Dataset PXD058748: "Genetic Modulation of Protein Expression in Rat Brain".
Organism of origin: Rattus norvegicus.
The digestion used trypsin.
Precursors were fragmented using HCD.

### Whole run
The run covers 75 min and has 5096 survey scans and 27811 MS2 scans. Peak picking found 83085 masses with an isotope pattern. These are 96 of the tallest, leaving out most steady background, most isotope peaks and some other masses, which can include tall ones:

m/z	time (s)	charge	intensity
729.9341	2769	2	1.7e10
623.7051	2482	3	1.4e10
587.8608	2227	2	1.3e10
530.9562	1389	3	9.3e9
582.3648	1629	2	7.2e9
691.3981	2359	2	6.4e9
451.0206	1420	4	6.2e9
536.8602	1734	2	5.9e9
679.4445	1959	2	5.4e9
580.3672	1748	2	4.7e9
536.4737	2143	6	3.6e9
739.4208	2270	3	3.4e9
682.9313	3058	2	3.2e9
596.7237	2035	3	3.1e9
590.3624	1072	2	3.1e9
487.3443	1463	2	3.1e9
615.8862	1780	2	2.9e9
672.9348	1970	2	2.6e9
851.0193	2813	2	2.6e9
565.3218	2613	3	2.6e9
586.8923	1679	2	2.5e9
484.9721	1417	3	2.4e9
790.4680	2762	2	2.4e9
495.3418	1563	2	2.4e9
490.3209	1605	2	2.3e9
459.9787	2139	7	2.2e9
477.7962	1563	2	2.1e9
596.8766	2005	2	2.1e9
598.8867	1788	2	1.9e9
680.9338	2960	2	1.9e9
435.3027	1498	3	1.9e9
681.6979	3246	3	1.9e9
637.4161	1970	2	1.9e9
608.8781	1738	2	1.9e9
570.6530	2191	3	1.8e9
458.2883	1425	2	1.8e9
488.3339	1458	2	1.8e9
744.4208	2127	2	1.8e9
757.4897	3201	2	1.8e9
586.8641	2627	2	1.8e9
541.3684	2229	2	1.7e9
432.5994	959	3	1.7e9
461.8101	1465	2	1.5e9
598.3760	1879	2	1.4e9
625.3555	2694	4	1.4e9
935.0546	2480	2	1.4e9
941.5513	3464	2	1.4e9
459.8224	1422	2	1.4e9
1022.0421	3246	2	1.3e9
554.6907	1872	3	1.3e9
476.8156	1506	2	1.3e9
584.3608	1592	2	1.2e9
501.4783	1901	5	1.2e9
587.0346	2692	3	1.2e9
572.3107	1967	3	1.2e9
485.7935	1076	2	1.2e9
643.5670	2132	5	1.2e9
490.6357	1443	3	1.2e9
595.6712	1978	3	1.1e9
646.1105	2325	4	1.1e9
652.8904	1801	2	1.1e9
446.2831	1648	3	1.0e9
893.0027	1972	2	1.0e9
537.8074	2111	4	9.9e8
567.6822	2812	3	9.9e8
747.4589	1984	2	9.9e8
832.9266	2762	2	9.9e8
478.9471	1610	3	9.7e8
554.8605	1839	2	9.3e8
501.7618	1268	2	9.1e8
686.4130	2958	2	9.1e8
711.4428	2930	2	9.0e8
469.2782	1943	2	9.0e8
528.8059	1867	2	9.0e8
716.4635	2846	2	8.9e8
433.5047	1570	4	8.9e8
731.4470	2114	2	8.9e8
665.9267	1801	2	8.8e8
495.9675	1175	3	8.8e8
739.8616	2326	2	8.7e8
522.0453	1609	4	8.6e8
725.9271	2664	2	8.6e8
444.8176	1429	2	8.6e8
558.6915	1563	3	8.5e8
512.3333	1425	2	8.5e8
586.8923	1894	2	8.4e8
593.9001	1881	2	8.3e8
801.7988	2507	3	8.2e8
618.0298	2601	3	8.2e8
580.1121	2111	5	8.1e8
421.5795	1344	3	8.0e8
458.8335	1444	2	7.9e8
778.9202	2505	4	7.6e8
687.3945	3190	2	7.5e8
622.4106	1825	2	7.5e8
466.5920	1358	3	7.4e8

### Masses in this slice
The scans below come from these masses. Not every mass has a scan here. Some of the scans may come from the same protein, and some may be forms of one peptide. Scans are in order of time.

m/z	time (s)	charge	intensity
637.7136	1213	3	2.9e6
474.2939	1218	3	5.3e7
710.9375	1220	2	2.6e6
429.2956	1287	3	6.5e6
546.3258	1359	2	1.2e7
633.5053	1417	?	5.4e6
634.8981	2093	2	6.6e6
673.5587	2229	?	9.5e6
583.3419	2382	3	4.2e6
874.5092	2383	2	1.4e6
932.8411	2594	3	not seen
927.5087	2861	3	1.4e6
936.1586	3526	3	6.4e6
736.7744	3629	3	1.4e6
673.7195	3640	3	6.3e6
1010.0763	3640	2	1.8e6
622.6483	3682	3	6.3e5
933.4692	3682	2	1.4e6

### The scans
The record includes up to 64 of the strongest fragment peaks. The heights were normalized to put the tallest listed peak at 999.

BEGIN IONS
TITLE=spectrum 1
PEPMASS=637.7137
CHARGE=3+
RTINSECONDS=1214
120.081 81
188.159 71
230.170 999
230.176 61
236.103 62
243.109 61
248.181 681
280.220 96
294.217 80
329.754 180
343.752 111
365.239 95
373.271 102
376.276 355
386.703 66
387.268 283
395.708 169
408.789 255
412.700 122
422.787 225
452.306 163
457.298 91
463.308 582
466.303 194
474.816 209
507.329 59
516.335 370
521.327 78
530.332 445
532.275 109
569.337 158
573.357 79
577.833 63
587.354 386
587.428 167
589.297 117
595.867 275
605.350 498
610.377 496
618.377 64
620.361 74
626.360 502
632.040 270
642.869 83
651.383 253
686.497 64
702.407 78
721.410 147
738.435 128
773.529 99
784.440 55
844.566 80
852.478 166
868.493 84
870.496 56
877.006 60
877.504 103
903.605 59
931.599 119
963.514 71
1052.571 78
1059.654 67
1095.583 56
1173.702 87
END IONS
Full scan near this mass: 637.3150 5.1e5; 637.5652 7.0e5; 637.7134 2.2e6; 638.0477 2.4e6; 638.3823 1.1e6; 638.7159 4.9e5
Best candidate: [+229.1629]-K[+229.1629]VSASQNQFSK[+229.1629]
Reliability: firm, 99%
Protein: Integrin subunit alpha D (Itgam, A0A0G2K4L8)
Marked peaks: 120.081 = imm. F; 230.170 = tag ion; 243.109 = int. QN; 294.217 = b(1)^2; 343.752 = b(2)^2; 376.276 = y(1); 387.268 = b(3)^2; 422.787 = b(4)^2; 457.298 = b(5)-H2O^2; 463.308 = y(2); 466.303 = b(5)^2; 521.327 = b(6)-H2O^2; 530.332 = b(6)^2; 587.354 = b(7)^2; 587.428 = b(1); 610.377 = y(3); 632.040 = prec-NH3^3; 642.869 = b(8)-NH3^2; 651.383 = b(8)^2; 686.497 = b(2); 721.410 = y(4)-NH3; 738.435 = y(4); 773.529 = b(3); 844.566 = b(4); 852.478 = y(5); 903.605 = a(5); 931.599 = b(5); 963.514 = y(6)-NH3; 1059.654 = b(6); 1173.702 = b(7)

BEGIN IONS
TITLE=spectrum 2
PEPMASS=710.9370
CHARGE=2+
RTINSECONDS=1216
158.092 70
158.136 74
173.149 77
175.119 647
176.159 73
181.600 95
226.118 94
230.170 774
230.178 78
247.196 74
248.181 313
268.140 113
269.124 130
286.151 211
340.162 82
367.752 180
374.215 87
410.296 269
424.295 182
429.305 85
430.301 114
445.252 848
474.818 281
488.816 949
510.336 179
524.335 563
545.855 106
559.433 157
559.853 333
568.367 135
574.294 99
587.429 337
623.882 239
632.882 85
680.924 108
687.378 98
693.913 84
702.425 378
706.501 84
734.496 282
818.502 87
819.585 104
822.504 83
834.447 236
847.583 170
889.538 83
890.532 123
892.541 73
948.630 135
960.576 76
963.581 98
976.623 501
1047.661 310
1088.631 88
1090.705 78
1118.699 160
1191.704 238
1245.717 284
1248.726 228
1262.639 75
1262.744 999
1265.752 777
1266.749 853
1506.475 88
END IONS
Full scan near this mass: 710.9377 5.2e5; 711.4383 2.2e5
Best candidate: [+229.1629]-K[+229.1629]FIEAAQR
Reliability: firm, 99%
Protein: COP9 signalosome complex subunit 4 (Cops4, Q68FS2)
Marked peaks: 158.092 = y(1)-NH3; 175.119 = y(1); 230.170 = tag ion; 286.151 = y(2)-NH3; 374.215 = y(3); 445.252 = y(4); 488.816 = b(4)^2; 524.335 = b(5)^2; 559.433 = a(1); 559.853 = b(6)^2; 574.294 = y(5); 587.429 = b(1); 623.882 = b(7)^2; 687.378 = y(6); 702.425 = prec-NH3^2; 706.501 = a(2); 734.496 = b(2); 819.585 = a(3); 834.447 = y(7); 847.583 = b(3); 948.630 = a(4); 976.623 = b(4); 1047.661 = b(5); 1090.705 = a(6); 1118.699 = b(6)

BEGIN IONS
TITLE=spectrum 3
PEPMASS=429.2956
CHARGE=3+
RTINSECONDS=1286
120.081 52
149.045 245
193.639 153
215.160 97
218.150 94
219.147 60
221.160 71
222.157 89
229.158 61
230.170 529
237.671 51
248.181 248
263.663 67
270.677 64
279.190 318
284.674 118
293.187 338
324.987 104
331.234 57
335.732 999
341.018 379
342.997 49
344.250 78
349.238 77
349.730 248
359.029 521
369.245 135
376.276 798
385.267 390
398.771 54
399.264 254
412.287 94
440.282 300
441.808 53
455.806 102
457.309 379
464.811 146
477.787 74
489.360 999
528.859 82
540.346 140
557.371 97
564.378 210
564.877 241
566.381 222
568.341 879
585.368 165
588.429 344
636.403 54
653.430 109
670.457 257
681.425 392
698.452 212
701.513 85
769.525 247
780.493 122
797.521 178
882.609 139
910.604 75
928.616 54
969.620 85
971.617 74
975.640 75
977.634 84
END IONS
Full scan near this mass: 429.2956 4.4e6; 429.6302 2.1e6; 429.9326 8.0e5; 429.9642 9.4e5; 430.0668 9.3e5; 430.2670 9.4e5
Best candidate: [+229.1629]-RAQLVLK[+229.1629]
Reliability: firm, 99%
Protein: Coiled-coil domain-containing protein 127 (Ccdc127, Q6PEB9)
Marked peaks: 193.639 = b(1)^2; 229.158 = b(2)^2; 230.170 = tag ion; 284.674 = b(3)-NH3^2; 293.187 = b(3)^2; 349.730 = b(4)^2; 376.276 = y(1); 399.264 = b(5)^2; 440.282 = b(2)-NH3; 455.806 = b(6)^2; 457.309 = b(2); 489.360 = y(2); 557.371 = a(3); 568.341 = b(3)-NH3; 585.368 = b(3); 588.429 = y(3); 670.457 = a(4); 681.425 = b(4)-NH3; 698.452 = b(4); 701.513 = y(4); 769.525 = a(5); 780.493 = b(5)-NH3; 797.521 = b(5); 882.609 = a(6); 910.604 = b(6)

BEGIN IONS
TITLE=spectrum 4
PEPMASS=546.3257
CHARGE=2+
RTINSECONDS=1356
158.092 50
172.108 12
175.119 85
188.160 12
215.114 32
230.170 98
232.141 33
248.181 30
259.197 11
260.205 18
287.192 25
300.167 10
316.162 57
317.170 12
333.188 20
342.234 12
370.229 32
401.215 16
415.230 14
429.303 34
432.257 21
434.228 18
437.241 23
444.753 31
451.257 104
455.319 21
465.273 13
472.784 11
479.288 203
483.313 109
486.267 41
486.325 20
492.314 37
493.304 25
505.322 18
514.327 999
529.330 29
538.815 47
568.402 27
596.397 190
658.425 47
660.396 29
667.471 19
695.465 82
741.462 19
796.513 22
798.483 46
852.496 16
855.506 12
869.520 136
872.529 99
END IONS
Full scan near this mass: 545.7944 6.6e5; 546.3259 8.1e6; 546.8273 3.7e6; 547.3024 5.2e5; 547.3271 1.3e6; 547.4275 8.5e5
Best candidate: [+229.1629]-GM[+15.9949]LLVTGR
Reliability: good, 90%
Protein: Glycogen debranching enzyme (Agl, A6HVA9)
Marked peaks: 158.092 = y(1)-NH3; 175.119 = y(1); 215.114 = y(2)-NH3; 230.170 = tag ion; 232.141 = y(2); 259.197 = a(1); 287.192 = b(1); 316.162 = y(3)-NH3; 333.188 = y(3); 370.229 = b(2)-CH4SO; 415.230 = y(4)-NH3; 432.257 = y(4); 434.228 = b(2); 483.313 = b(3)-CH4SO; 514.327 = prec-CH4SO^2; 596.397 = b(4)-CH4SO; 658.425 = y(6); 660.396 = b(4); 695.465 = b(5)-CH4SO; 741.462 = y(7)-CH4SO; 796.513 = b(6)-CH4SO

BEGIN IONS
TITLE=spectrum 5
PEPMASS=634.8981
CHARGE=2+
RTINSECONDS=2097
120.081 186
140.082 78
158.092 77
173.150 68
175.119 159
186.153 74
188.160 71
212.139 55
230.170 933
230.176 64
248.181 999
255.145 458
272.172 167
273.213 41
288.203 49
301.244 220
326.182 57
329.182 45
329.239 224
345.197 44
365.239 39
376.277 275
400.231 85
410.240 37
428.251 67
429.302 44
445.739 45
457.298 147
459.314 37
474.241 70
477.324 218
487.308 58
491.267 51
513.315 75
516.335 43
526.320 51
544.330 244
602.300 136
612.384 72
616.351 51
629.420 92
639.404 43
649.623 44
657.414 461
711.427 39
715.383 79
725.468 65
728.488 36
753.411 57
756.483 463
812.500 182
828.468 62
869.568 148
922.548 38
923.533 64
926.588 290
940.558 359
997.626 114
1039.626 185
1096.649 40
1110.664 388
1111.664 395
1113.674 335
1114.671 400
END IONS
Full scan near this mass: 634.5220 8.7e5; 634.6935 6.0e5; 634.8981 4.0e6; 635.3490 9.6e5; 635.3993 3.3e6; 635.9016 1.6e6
Best candidate: [+229.1629]-VQSLVLGAPR
Reliability: firm, 99%
Protein: Integrin subunit alpha D (Itgam, A0A0G2K4L8)
Marked peaks: 158.092 = y(1)-NH3; 175.119 = y(1); 230.170 = tag ion; 255.145 = y(2)-NH3; 272.172 = y(2); 301.244 = a(1); 326.182 = y(3)-NH3; 329.182 = int. QSL; 329.239 = b(1); 400.231 = y(4); 428.251 = int. QSLV; 429.302 = a(2); 457.298 = b(2); 513.315 = y(5); 516.335 = a(3); 526.320 = b(3)-H2O; 544.330 = b(3); 612.384 = y(6); 629.420 = a(4); 639.404 = b(4)-H2O; 657.414 = b(4); 725.468 = y(7); 728.488 = a(5); 756.483 = b(5); 812.500 = y(8); 869.568 = b(6); 922.548 = y(9)-H2O; 923.533 = y(9)-NH3; 926.588 = b(7); 940.558 = y(9); 997.626 = b(8)

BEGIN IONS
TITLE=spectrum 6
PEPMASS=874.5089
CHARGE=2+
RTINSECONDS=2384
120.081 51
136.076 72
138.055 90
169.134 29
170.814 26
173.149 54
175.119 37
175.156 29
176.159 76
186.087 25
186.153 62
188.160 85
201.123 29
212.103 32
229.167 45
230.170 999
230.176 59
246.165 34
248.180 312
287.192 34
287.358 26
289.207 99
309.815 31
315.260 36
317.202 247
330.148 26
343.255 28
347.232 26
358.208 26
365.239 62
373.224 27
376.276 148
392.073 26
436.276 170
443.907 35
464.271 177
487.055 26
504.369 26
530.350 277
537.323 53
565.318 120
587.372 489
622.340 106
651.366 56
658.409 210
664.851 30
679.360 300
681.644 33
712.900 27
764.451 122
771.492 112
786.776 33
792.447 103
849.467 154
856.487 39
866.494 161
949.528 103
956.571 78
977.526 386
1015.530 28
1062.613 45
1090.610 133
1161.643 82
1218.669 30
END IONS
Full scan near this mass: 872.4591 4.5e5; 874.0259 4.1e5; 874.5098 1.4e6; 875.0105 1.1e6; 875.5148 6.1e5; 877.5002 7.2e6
Best candidate: [+229.1629]-SFTGGLGQLAGPGK[+229.1629]
Reliability: firm, 99%
Protein: TSC22 domain family protein 4 (Tsc22d4, Q3B8N7)
Marked peaks: 120.081 = imm. F; 186.087 = int. GQ; 212.103 = int. GPG; 230.170 = tag ion; 289.207 = a(1); 317.202 = b(1); 376.276 = y(1); 436.276 = a(2); 464.271 = b(2); 530.350 = y(3); 537.323 = a(3); 565.318 = b(3); 587.372 = y(4); 622.340 = b(4); 651.366 = a(5); 658.409 = y(5); 679.360 = b(5); 764.451 = a(6); 771.492 = y(6); 792.447 = b(6); 849.467 = b(7); 949.528 = a(8); 956.571 = y(8); 977.526 = b(8); 1062.613 = a(9); 1090.610 = b(9); 1161.643 = b(10); 1218.669 = b(11)

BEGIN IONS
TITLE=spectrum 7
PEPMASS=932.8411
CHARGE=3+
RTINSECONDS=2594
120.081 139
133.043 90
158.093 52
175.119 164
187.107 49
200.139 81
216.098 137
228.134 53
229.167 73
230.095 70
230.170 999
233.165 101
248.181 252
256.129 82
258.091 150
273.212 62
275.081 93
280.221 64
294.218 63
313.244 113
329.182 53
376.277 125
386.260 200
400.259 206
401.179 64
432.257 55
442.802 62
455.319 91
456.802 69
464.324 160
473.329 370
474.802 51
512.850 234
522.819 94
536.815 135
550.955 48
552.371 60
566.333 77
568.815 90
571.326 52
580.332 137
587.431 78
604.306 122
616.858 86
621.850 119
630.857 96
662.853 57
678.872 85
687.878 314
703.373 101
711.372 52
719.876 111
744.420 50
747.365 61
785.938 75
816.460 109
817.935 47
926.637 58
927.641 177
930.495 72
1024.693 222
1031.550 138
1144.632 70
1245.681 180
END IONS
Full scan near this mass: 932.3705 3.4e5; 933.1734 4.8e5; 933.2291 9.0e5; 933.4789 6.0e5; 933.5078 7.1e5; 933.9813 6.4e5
Best candidate: [+229.1629]-K[+229.1629]M[+15.9949]ELC[+57.0215]STNITLTNLVSVNER
Reliability: firm, 99%
Protein: PRELI domain containing 3A (Prelid3a, D3ZAN9)
Marked peaks: 133.043 = imm. C(cam); 158.093 = y(1)-NH3; 175.119 = y(1); 230.170 = tag ion; 294.218 = b(1)^2; 329.182 = int. TNI; 401.179 = y(3)-NH3; 432.257 = b(3)^2; 568.815 = b(5)^2; 587.431 = b(1); 604.306 = y(5); 662.853 = b(7)^2; 703.373 = y(6); 719.876 = b(8)^2; 816.460 = y(7); 817.935 = b(10)-H2O^2; 930.495 = y(8); 1031.550 = y(9); 1144.632 = y(10); 1245.681 = y(11)

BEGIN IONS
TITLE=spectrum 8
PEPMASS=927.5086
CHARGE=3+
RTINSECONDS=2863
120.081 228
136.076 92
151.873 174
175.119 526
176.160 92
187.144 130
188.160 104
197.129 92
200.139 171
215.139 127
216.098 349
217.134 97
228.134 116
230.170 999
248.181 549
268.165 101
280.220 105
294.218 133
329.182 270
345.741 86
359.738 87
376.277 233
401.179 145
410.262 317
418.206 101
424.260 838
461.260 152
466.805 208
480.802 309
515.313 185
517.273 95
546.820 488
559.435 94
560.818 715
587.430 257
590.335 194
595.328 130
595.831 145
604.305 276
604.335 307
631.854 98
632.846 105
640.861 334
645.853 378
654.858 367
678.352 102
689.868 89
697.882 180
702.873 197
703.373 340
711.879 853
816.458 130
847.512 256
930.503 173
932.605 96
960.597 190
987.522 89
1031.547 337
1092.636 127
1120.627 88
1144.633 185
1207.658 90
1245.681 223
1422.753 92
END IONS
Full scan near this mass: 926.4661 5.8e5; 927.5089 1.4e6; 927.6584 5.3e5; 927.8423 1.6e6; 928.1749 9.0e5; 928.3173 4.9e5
Against scan 7, this peptide measures about 16.00 Da lighter. The peaks in common include scan 7's y(1), y(5), y(6), y(7), y(8), y(9), y(10) and y(11). Shifted by that mass, divided by the ion's charge: scan 7's b(3)^2 to 424.260, b(5)^2 to 560.818, b(7)^2 to 654.858, b(8)^2 to 711.879.
Best candidate: [+229.1629]-K[+229.1629]MELC[+57.0215]STNITLTNLVSVNER
Reliability: firm, 99%
Protein: PRELI domain containing 3A (Prelid3a, D3ZAN9)
Marked peaks: 175.119 = y(1); 187.144 = int. IT-CO; 197.129 = int. IT-H2O; 200.139 = int. NI-CO; 215.139 = int. IT; 216.098 = int. TN; 228.134 = int. NI; 230.170 = tag ion; 294.218 = b(1)^2; 329.182 = int. TNI; 359.738 = b(2)^2; 401.179 = y(3)-NH3; 418.206 = y(3); 424.260 = b(3)^2; 480.802 = b(4)^2; 517.273 = y(4); 559.435 = a(1); 560.818 = b(5)^2; 587.430 = b(1); 595.328 = b(6)-H2O^2; 595.831 = b(6)-H2O^2+i; 604.305 = y(5); 604.335 = b(6)^2; 645.853 = b(7)-H2O^2; 654.858 = b(7)^2; 702.873 = b(8)-H2O^2; 703.373 = y(6); 711.879 = b(8)^2; 816.458 = y(7); 847.512 = b(3); 930.503 = y(8); 932.605 = a(4); 960.597 = b(4); 1031.547 = y(9); 1092.636 = a(5); 1120.627 = b(5); 1144.633 = y(10); 1207.658 = b(6); 1245.681 = y(11); 1422.753 = b(8)

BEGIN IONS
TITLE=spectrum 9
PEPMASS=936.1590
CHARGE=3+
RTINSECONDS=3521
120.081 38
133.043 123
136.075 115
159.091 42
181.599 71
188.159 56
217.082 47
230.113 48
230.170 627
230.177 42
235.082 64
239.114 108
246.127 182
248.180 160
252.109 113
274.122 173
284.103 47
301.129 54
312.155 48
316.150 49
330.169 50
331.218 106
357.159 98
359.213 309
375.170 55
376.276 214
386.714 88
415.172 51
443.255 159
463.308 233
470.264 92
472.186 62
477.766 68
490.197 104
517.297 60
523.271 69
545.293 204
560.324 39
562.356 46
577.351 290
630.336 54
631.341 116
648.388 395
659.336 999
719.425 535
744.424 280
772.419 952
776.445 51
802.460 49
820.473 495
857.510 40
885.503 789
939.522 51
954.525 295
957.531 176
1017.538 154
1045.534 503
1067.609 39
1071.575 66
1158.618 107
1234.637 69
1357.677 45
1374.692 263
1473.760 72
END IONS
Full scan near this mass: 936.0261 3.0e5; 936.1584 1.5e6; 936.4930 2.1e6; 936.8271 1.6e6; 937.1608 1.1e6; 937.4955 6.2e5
Best candidate: [+229.1629]-EWNILC[+57.0215]ITDVVYNHTAANSK[+229.1629]
Reliability: firm, 99%
Protein: Glycogen debranching enzyme (Agl, A6HVA9)
Marked peaks: 133.043 = imm. C(cam); 136.075 = imm. Y; 159.091 = imm. W; 217.082 = int. TD; 230.170 = tag ion; 239.114 = int. HT; 246.127 = int. LC[+57.0215]-CO; 252.109 = int. NH; 274.122 = int. LC[+57.0215]; 301.129 = int. WN; 312.155 = int. ITD-H2O; 316.150 = int. TDV; 330.169 = int. ITD; 331.218 = a(1); 357.159 = int. C[+57.0215]IT-H2O; 359.213 = b(1); 375.170 = int. C[+57.0215]IT; 376.276 = y(1); 415.172 = int. YNH; 463.308 = y(2); 470.264 = y(7)-H2O^2; 490.197 = int. C[+57.0215]ITD; 517.297 = a(2); 545.293 = b(2); 560.324 = y(3)-NH3; 577.351 = y(3); 631.341 = a(3); 648.388 = y(4); 659.336 = b(3); 719.425 = y(5); 744.424 = a(4); 772.419 = b(4); 802.460 = y(6)-H2O; 820.473 = y(6); 857.510 = a(5); 885.503 = b(5); 939.522 = y(7)-H2O; 957.531 = y(7); 1017.538 = a(6); 1045.534 = b(6); 1071.575 = y(8); 1158.618 = b(7); 1234.637 = y(9); 1357.677 = b(9)-NH3; 1374.692 = b(9); 1473.760 = b(10)

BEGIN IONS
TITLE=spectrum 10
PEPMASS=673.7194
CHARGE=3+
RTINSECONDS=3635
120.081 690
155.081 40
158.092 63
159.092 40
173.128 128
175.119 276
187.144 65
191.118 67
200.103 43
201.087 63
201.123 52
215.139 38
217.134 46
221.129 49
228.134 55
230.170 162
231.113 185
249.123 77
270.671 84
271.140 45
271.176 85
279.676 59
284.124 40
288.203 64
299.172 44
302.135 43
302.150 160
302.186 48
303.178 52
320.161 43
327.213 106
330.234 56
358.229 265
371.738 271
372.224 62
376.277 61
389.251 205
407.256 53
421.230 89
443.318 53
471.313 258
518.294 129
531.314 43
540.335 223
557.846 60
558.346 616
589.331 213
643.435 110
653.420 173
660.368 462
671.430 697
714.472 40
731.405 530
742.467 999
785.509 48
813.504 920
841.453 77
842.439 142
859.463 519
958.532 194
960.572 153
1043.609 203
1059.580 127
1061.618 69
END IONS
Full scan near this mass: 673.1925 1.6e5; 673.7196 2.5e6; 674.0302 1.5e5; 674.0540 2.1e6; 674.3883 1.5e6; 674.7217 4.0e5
Best candidate: [+229.1629]-QISIAAFTVQAAAETLR
Reliability: firm, 99%
Protein: Glutamate carboxypeptidase 2 (Folh1, P70627)
Marked peaks: 120.081 = imm. F; 158.092 = y(1)-NH3; 173.128 = int. IS-CO; 175.119 = y(1); 187.144 = int. TL-CO; 200.103 = int. QA; 201.087 = int. AE; 201.123 = int. IS; 215.139 = int. TL; 221.129 = int. FT-CO; 228.134 = int. VQ; 230.170 = tag ion; 231.113 = int. FT-H2O; 249.123 = int. FT; 271.140 = int. QAA; 271.176 = y(2)-NH3; 284.124 = int. AET-H2O; 288.203 = y(2); 299.172 = int. VQA; 302.135 = int. AET; 302.150 = int. AFT-H2O; 320.161 = int. AFT; 330.234 = a(1); 358.229 = b(1); 372.224 = y(3)-NH3; 389.251 = y(3); 421.230 = y(8)-H2O^2; 443.318 = a(2); 471.313 = b(2); 518.294 = y(4); 540.335 = b(3)-H2O; 558.346 = b(3); 589.331 = y(5); 643.435 = a(4); 653.420 = b(4)-H2O; 660.368 = y(6); 671.430 = b(4); 714.472 = a(5); 731.405 = y(7); 742.467 = b(5); 785.509 = a(6); 813.504 = b(6); 841.453 = y(8)-H2O; 842.439 = y(8)-NH3; 859.463 = y(8); 958.532 = y(9); 960.572 = b(7); 1043.609 = b(8)-H2O; 1059.580 = y(10); 1061.618 = b(8)

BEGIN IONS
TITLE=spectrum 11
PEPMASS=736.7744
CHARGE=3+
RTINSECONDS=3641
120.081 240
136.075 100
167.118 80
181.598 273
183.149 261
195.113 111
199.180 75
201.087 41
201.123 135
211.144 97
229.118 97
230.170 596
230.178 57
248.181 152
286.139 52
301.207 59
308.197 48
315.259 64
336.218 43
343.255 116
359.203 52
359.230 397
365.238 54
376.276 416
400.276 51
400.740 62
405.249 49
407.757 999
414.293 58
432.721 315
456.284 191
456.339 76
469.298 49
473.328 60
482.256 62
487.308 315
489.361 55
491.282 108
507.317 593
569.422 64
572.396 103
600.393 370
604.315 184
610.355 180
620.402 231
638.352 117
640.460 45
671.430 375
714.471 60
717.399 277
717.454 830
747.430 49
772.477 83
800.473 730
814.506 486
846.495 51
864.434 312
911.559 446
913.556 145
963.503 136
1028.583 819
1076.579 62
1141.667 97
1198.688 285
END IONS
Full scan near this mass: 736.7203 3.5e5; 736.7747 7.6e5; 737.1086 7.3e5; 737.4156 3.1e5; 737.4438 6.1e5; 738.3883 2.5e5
Best candidate: [+229.1629]-LGSIAEIDLGVPPPIMK[+229.1629]
Reliability: firm, 99%
Protein: Arsenite-resistance protein 2 (Srrt, A0A8I6AM26)
Marked peaks: 167.118 = int. PP-CO; 183.149 = int. PI-CO; 195.113 = int. PP; 201.087 = int. AE; 201.123 = int. SI; 211.144 = int. PI; 229.118 = int. ID; 230.170 = tag ion; 286.139 = int. DLG; 308.197 = int. PPI; 315.259 = a(1); 343.255 = b(1); 359.230 = y(4)^2; 376.276 = y(1); 400.276 = b(2); 405.249 = int. PPPI; 407.757 = y(5)^2; 456.284 = y(6)^2; 469.298 = b(3)-H2O; 487.308 = b(3); 507.317 = y(2); 572.396 = a(4); 600.393 = b(4); 620.402 = y(3); 671.430 = b(5); 717.454 = y(4); 772.477 = a(6); 800.473 = b(6); 814.506 = y(5); 911.559 = y(6); 913.556 = b(7); 1028.583 = b(8); 1141.667 = b(9); 1198.688 = b(10)

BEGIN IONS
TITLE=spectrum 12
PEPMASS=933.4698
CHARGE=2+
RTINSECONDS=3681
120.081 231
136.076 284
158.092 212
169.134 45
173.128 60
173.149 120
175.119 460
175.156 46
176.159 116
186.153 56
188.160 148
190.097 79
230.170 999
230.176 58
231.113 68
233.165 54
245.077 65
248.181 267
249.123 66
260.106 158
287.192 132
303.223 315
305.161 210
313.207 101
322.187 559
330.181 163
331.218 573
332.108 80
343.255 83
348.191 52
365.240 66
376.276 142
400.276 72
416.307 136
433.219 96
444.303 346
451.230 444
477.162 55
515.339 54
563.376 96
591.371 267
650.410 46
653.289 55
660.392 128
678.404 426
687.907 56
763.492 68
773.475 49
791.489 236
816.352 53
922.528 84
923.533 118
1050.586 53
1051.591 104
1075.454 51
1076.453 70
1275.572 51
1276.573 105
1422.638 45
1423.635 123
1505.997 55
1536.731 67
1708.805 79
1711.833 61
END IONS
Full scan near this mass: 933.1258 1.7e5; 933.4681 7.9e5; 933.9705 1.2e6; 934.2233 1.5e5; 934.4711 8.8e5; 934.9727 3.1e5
Best candidate: [+229.1629]-TLFSLMQYSDEFR
Reliability: firm, 99%
Protein: Integrin subunit alpha D (Itgam, A0A0G2K4L8)
Marked peaks: 120.081 = imm. F; 136.076 = imm. Y; 158.092 = y(1)-NH3; 175.119 = y(1); 230.170 = tag ion; 245.077 = int. DE; 260.106 = int. MQ; 303.223 = a(1); 305.161 = y(2)-NH3; 322.187 = y(2); 330.181 = int. LFS-H2O; 331.218 = b(1); 332.108 = int. SDE; 348.191 = int. LFS; 416.307 = a(2); 433.219 = y(3)-H2O; 444.303 = b(2); 451.230 = y(3); 563.376 = a(3); 591.371 = b(3); 650.410 = a(4); 653.289 = y(5); 660.392 = b(4)-H2O; 678.404 = b(4); 763.492 = a(5); 773.475 = b(5)-H2O; 791.489 = b(5); 816.352 = y(6); 922.528 = b(6); 1050.586 = b(7); 1075.454 = y(8); 1275.572 = y(10); 1422.638 = y(11)

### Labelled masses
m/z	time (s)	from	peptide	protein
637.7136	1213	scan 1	[+229.1629]-K[+229.1629]VSASQNQFSK[+229.1629]	Itgam
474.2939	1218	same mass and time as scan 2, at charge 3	[+229.1629]-K[+229.1629]FIEAAQR	Cops4
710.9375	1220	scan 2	[+229.1629]-K[+229.1629]FIEAAQR	Cops4
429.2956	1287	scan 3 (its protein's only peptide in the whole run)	[+229.1629]-RAQLVLK[+229.1629]	Ccdc127 (rests on one peptide)
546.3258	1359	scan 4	[+229.1629]-GM[+15.9949]LLVTGR	Agl
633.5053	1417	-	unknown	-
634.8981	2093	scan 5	[+229.1629]-VQSLVLGAPR	Itgam
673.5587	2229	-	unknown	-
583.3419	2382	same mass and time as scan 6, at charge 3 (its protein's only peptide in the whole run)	[+229.1629]-SFTGGLGQLAGPGK[+229.1629]	Tsc22d4 (rests on one peptide)
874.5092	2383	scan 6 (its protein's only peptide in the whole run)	[+229.1629]-SFTGGLGQLAGPGK[+229.1629]	Tsc22d4 (rests on one peptide)
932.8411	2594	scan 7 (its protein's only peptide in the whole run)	[+229.1629]-K[+229.1629]M[+15.9949]ELC[+57.0215]STNITLTNLVSVNER	Prelid3a (rests on one peptide)
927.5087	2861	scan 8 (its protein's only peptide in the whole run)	[+229.1629]-K[+229.1629]MELC[+57.0215]STNITLTNLVSVNER	Prelid3a (rests on one peptide)
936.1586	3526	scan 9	[+229.1629]-EWNILC[+57.0215]ITDVVYNHTAANSK[+229.1629]	Agl
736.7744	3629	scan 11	[+229.1629]-LGSIAEIDLGVPPPIMK[+229.1629]	Srrt
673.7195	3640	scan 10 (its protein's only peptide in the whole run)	[+229.1629]-QISIAAFTVQAAAETLR	Folh1 (rests on one peptide)
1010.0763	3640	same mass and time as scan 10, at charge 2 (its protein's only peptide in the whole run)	[+229.1629]-QISIAAFTVQAAAETLR	Folh1 (rests on one peptide)
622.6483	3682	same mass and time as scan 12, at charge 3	[+229.1629]-TLFSLMQYSDEFR	Itgam
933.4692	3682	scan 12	[+229.1629]-TLFSLMQYSDEFR	Itgam

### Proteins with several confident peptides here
- Scans 1, 5 and 12: 3 peptides of Integrin subunit alpha D (Itgam, A0A0G2K4L8). These scans cover residues 185-197, 416-425 and 831-841 of its 1152 residues.
- Scans 4 and 9: 2 peptides of Glycogen debranching enzyme (Agl, A6HVA9). These scans cover residues 207-226 and 1109-1116 of its 1532 residues.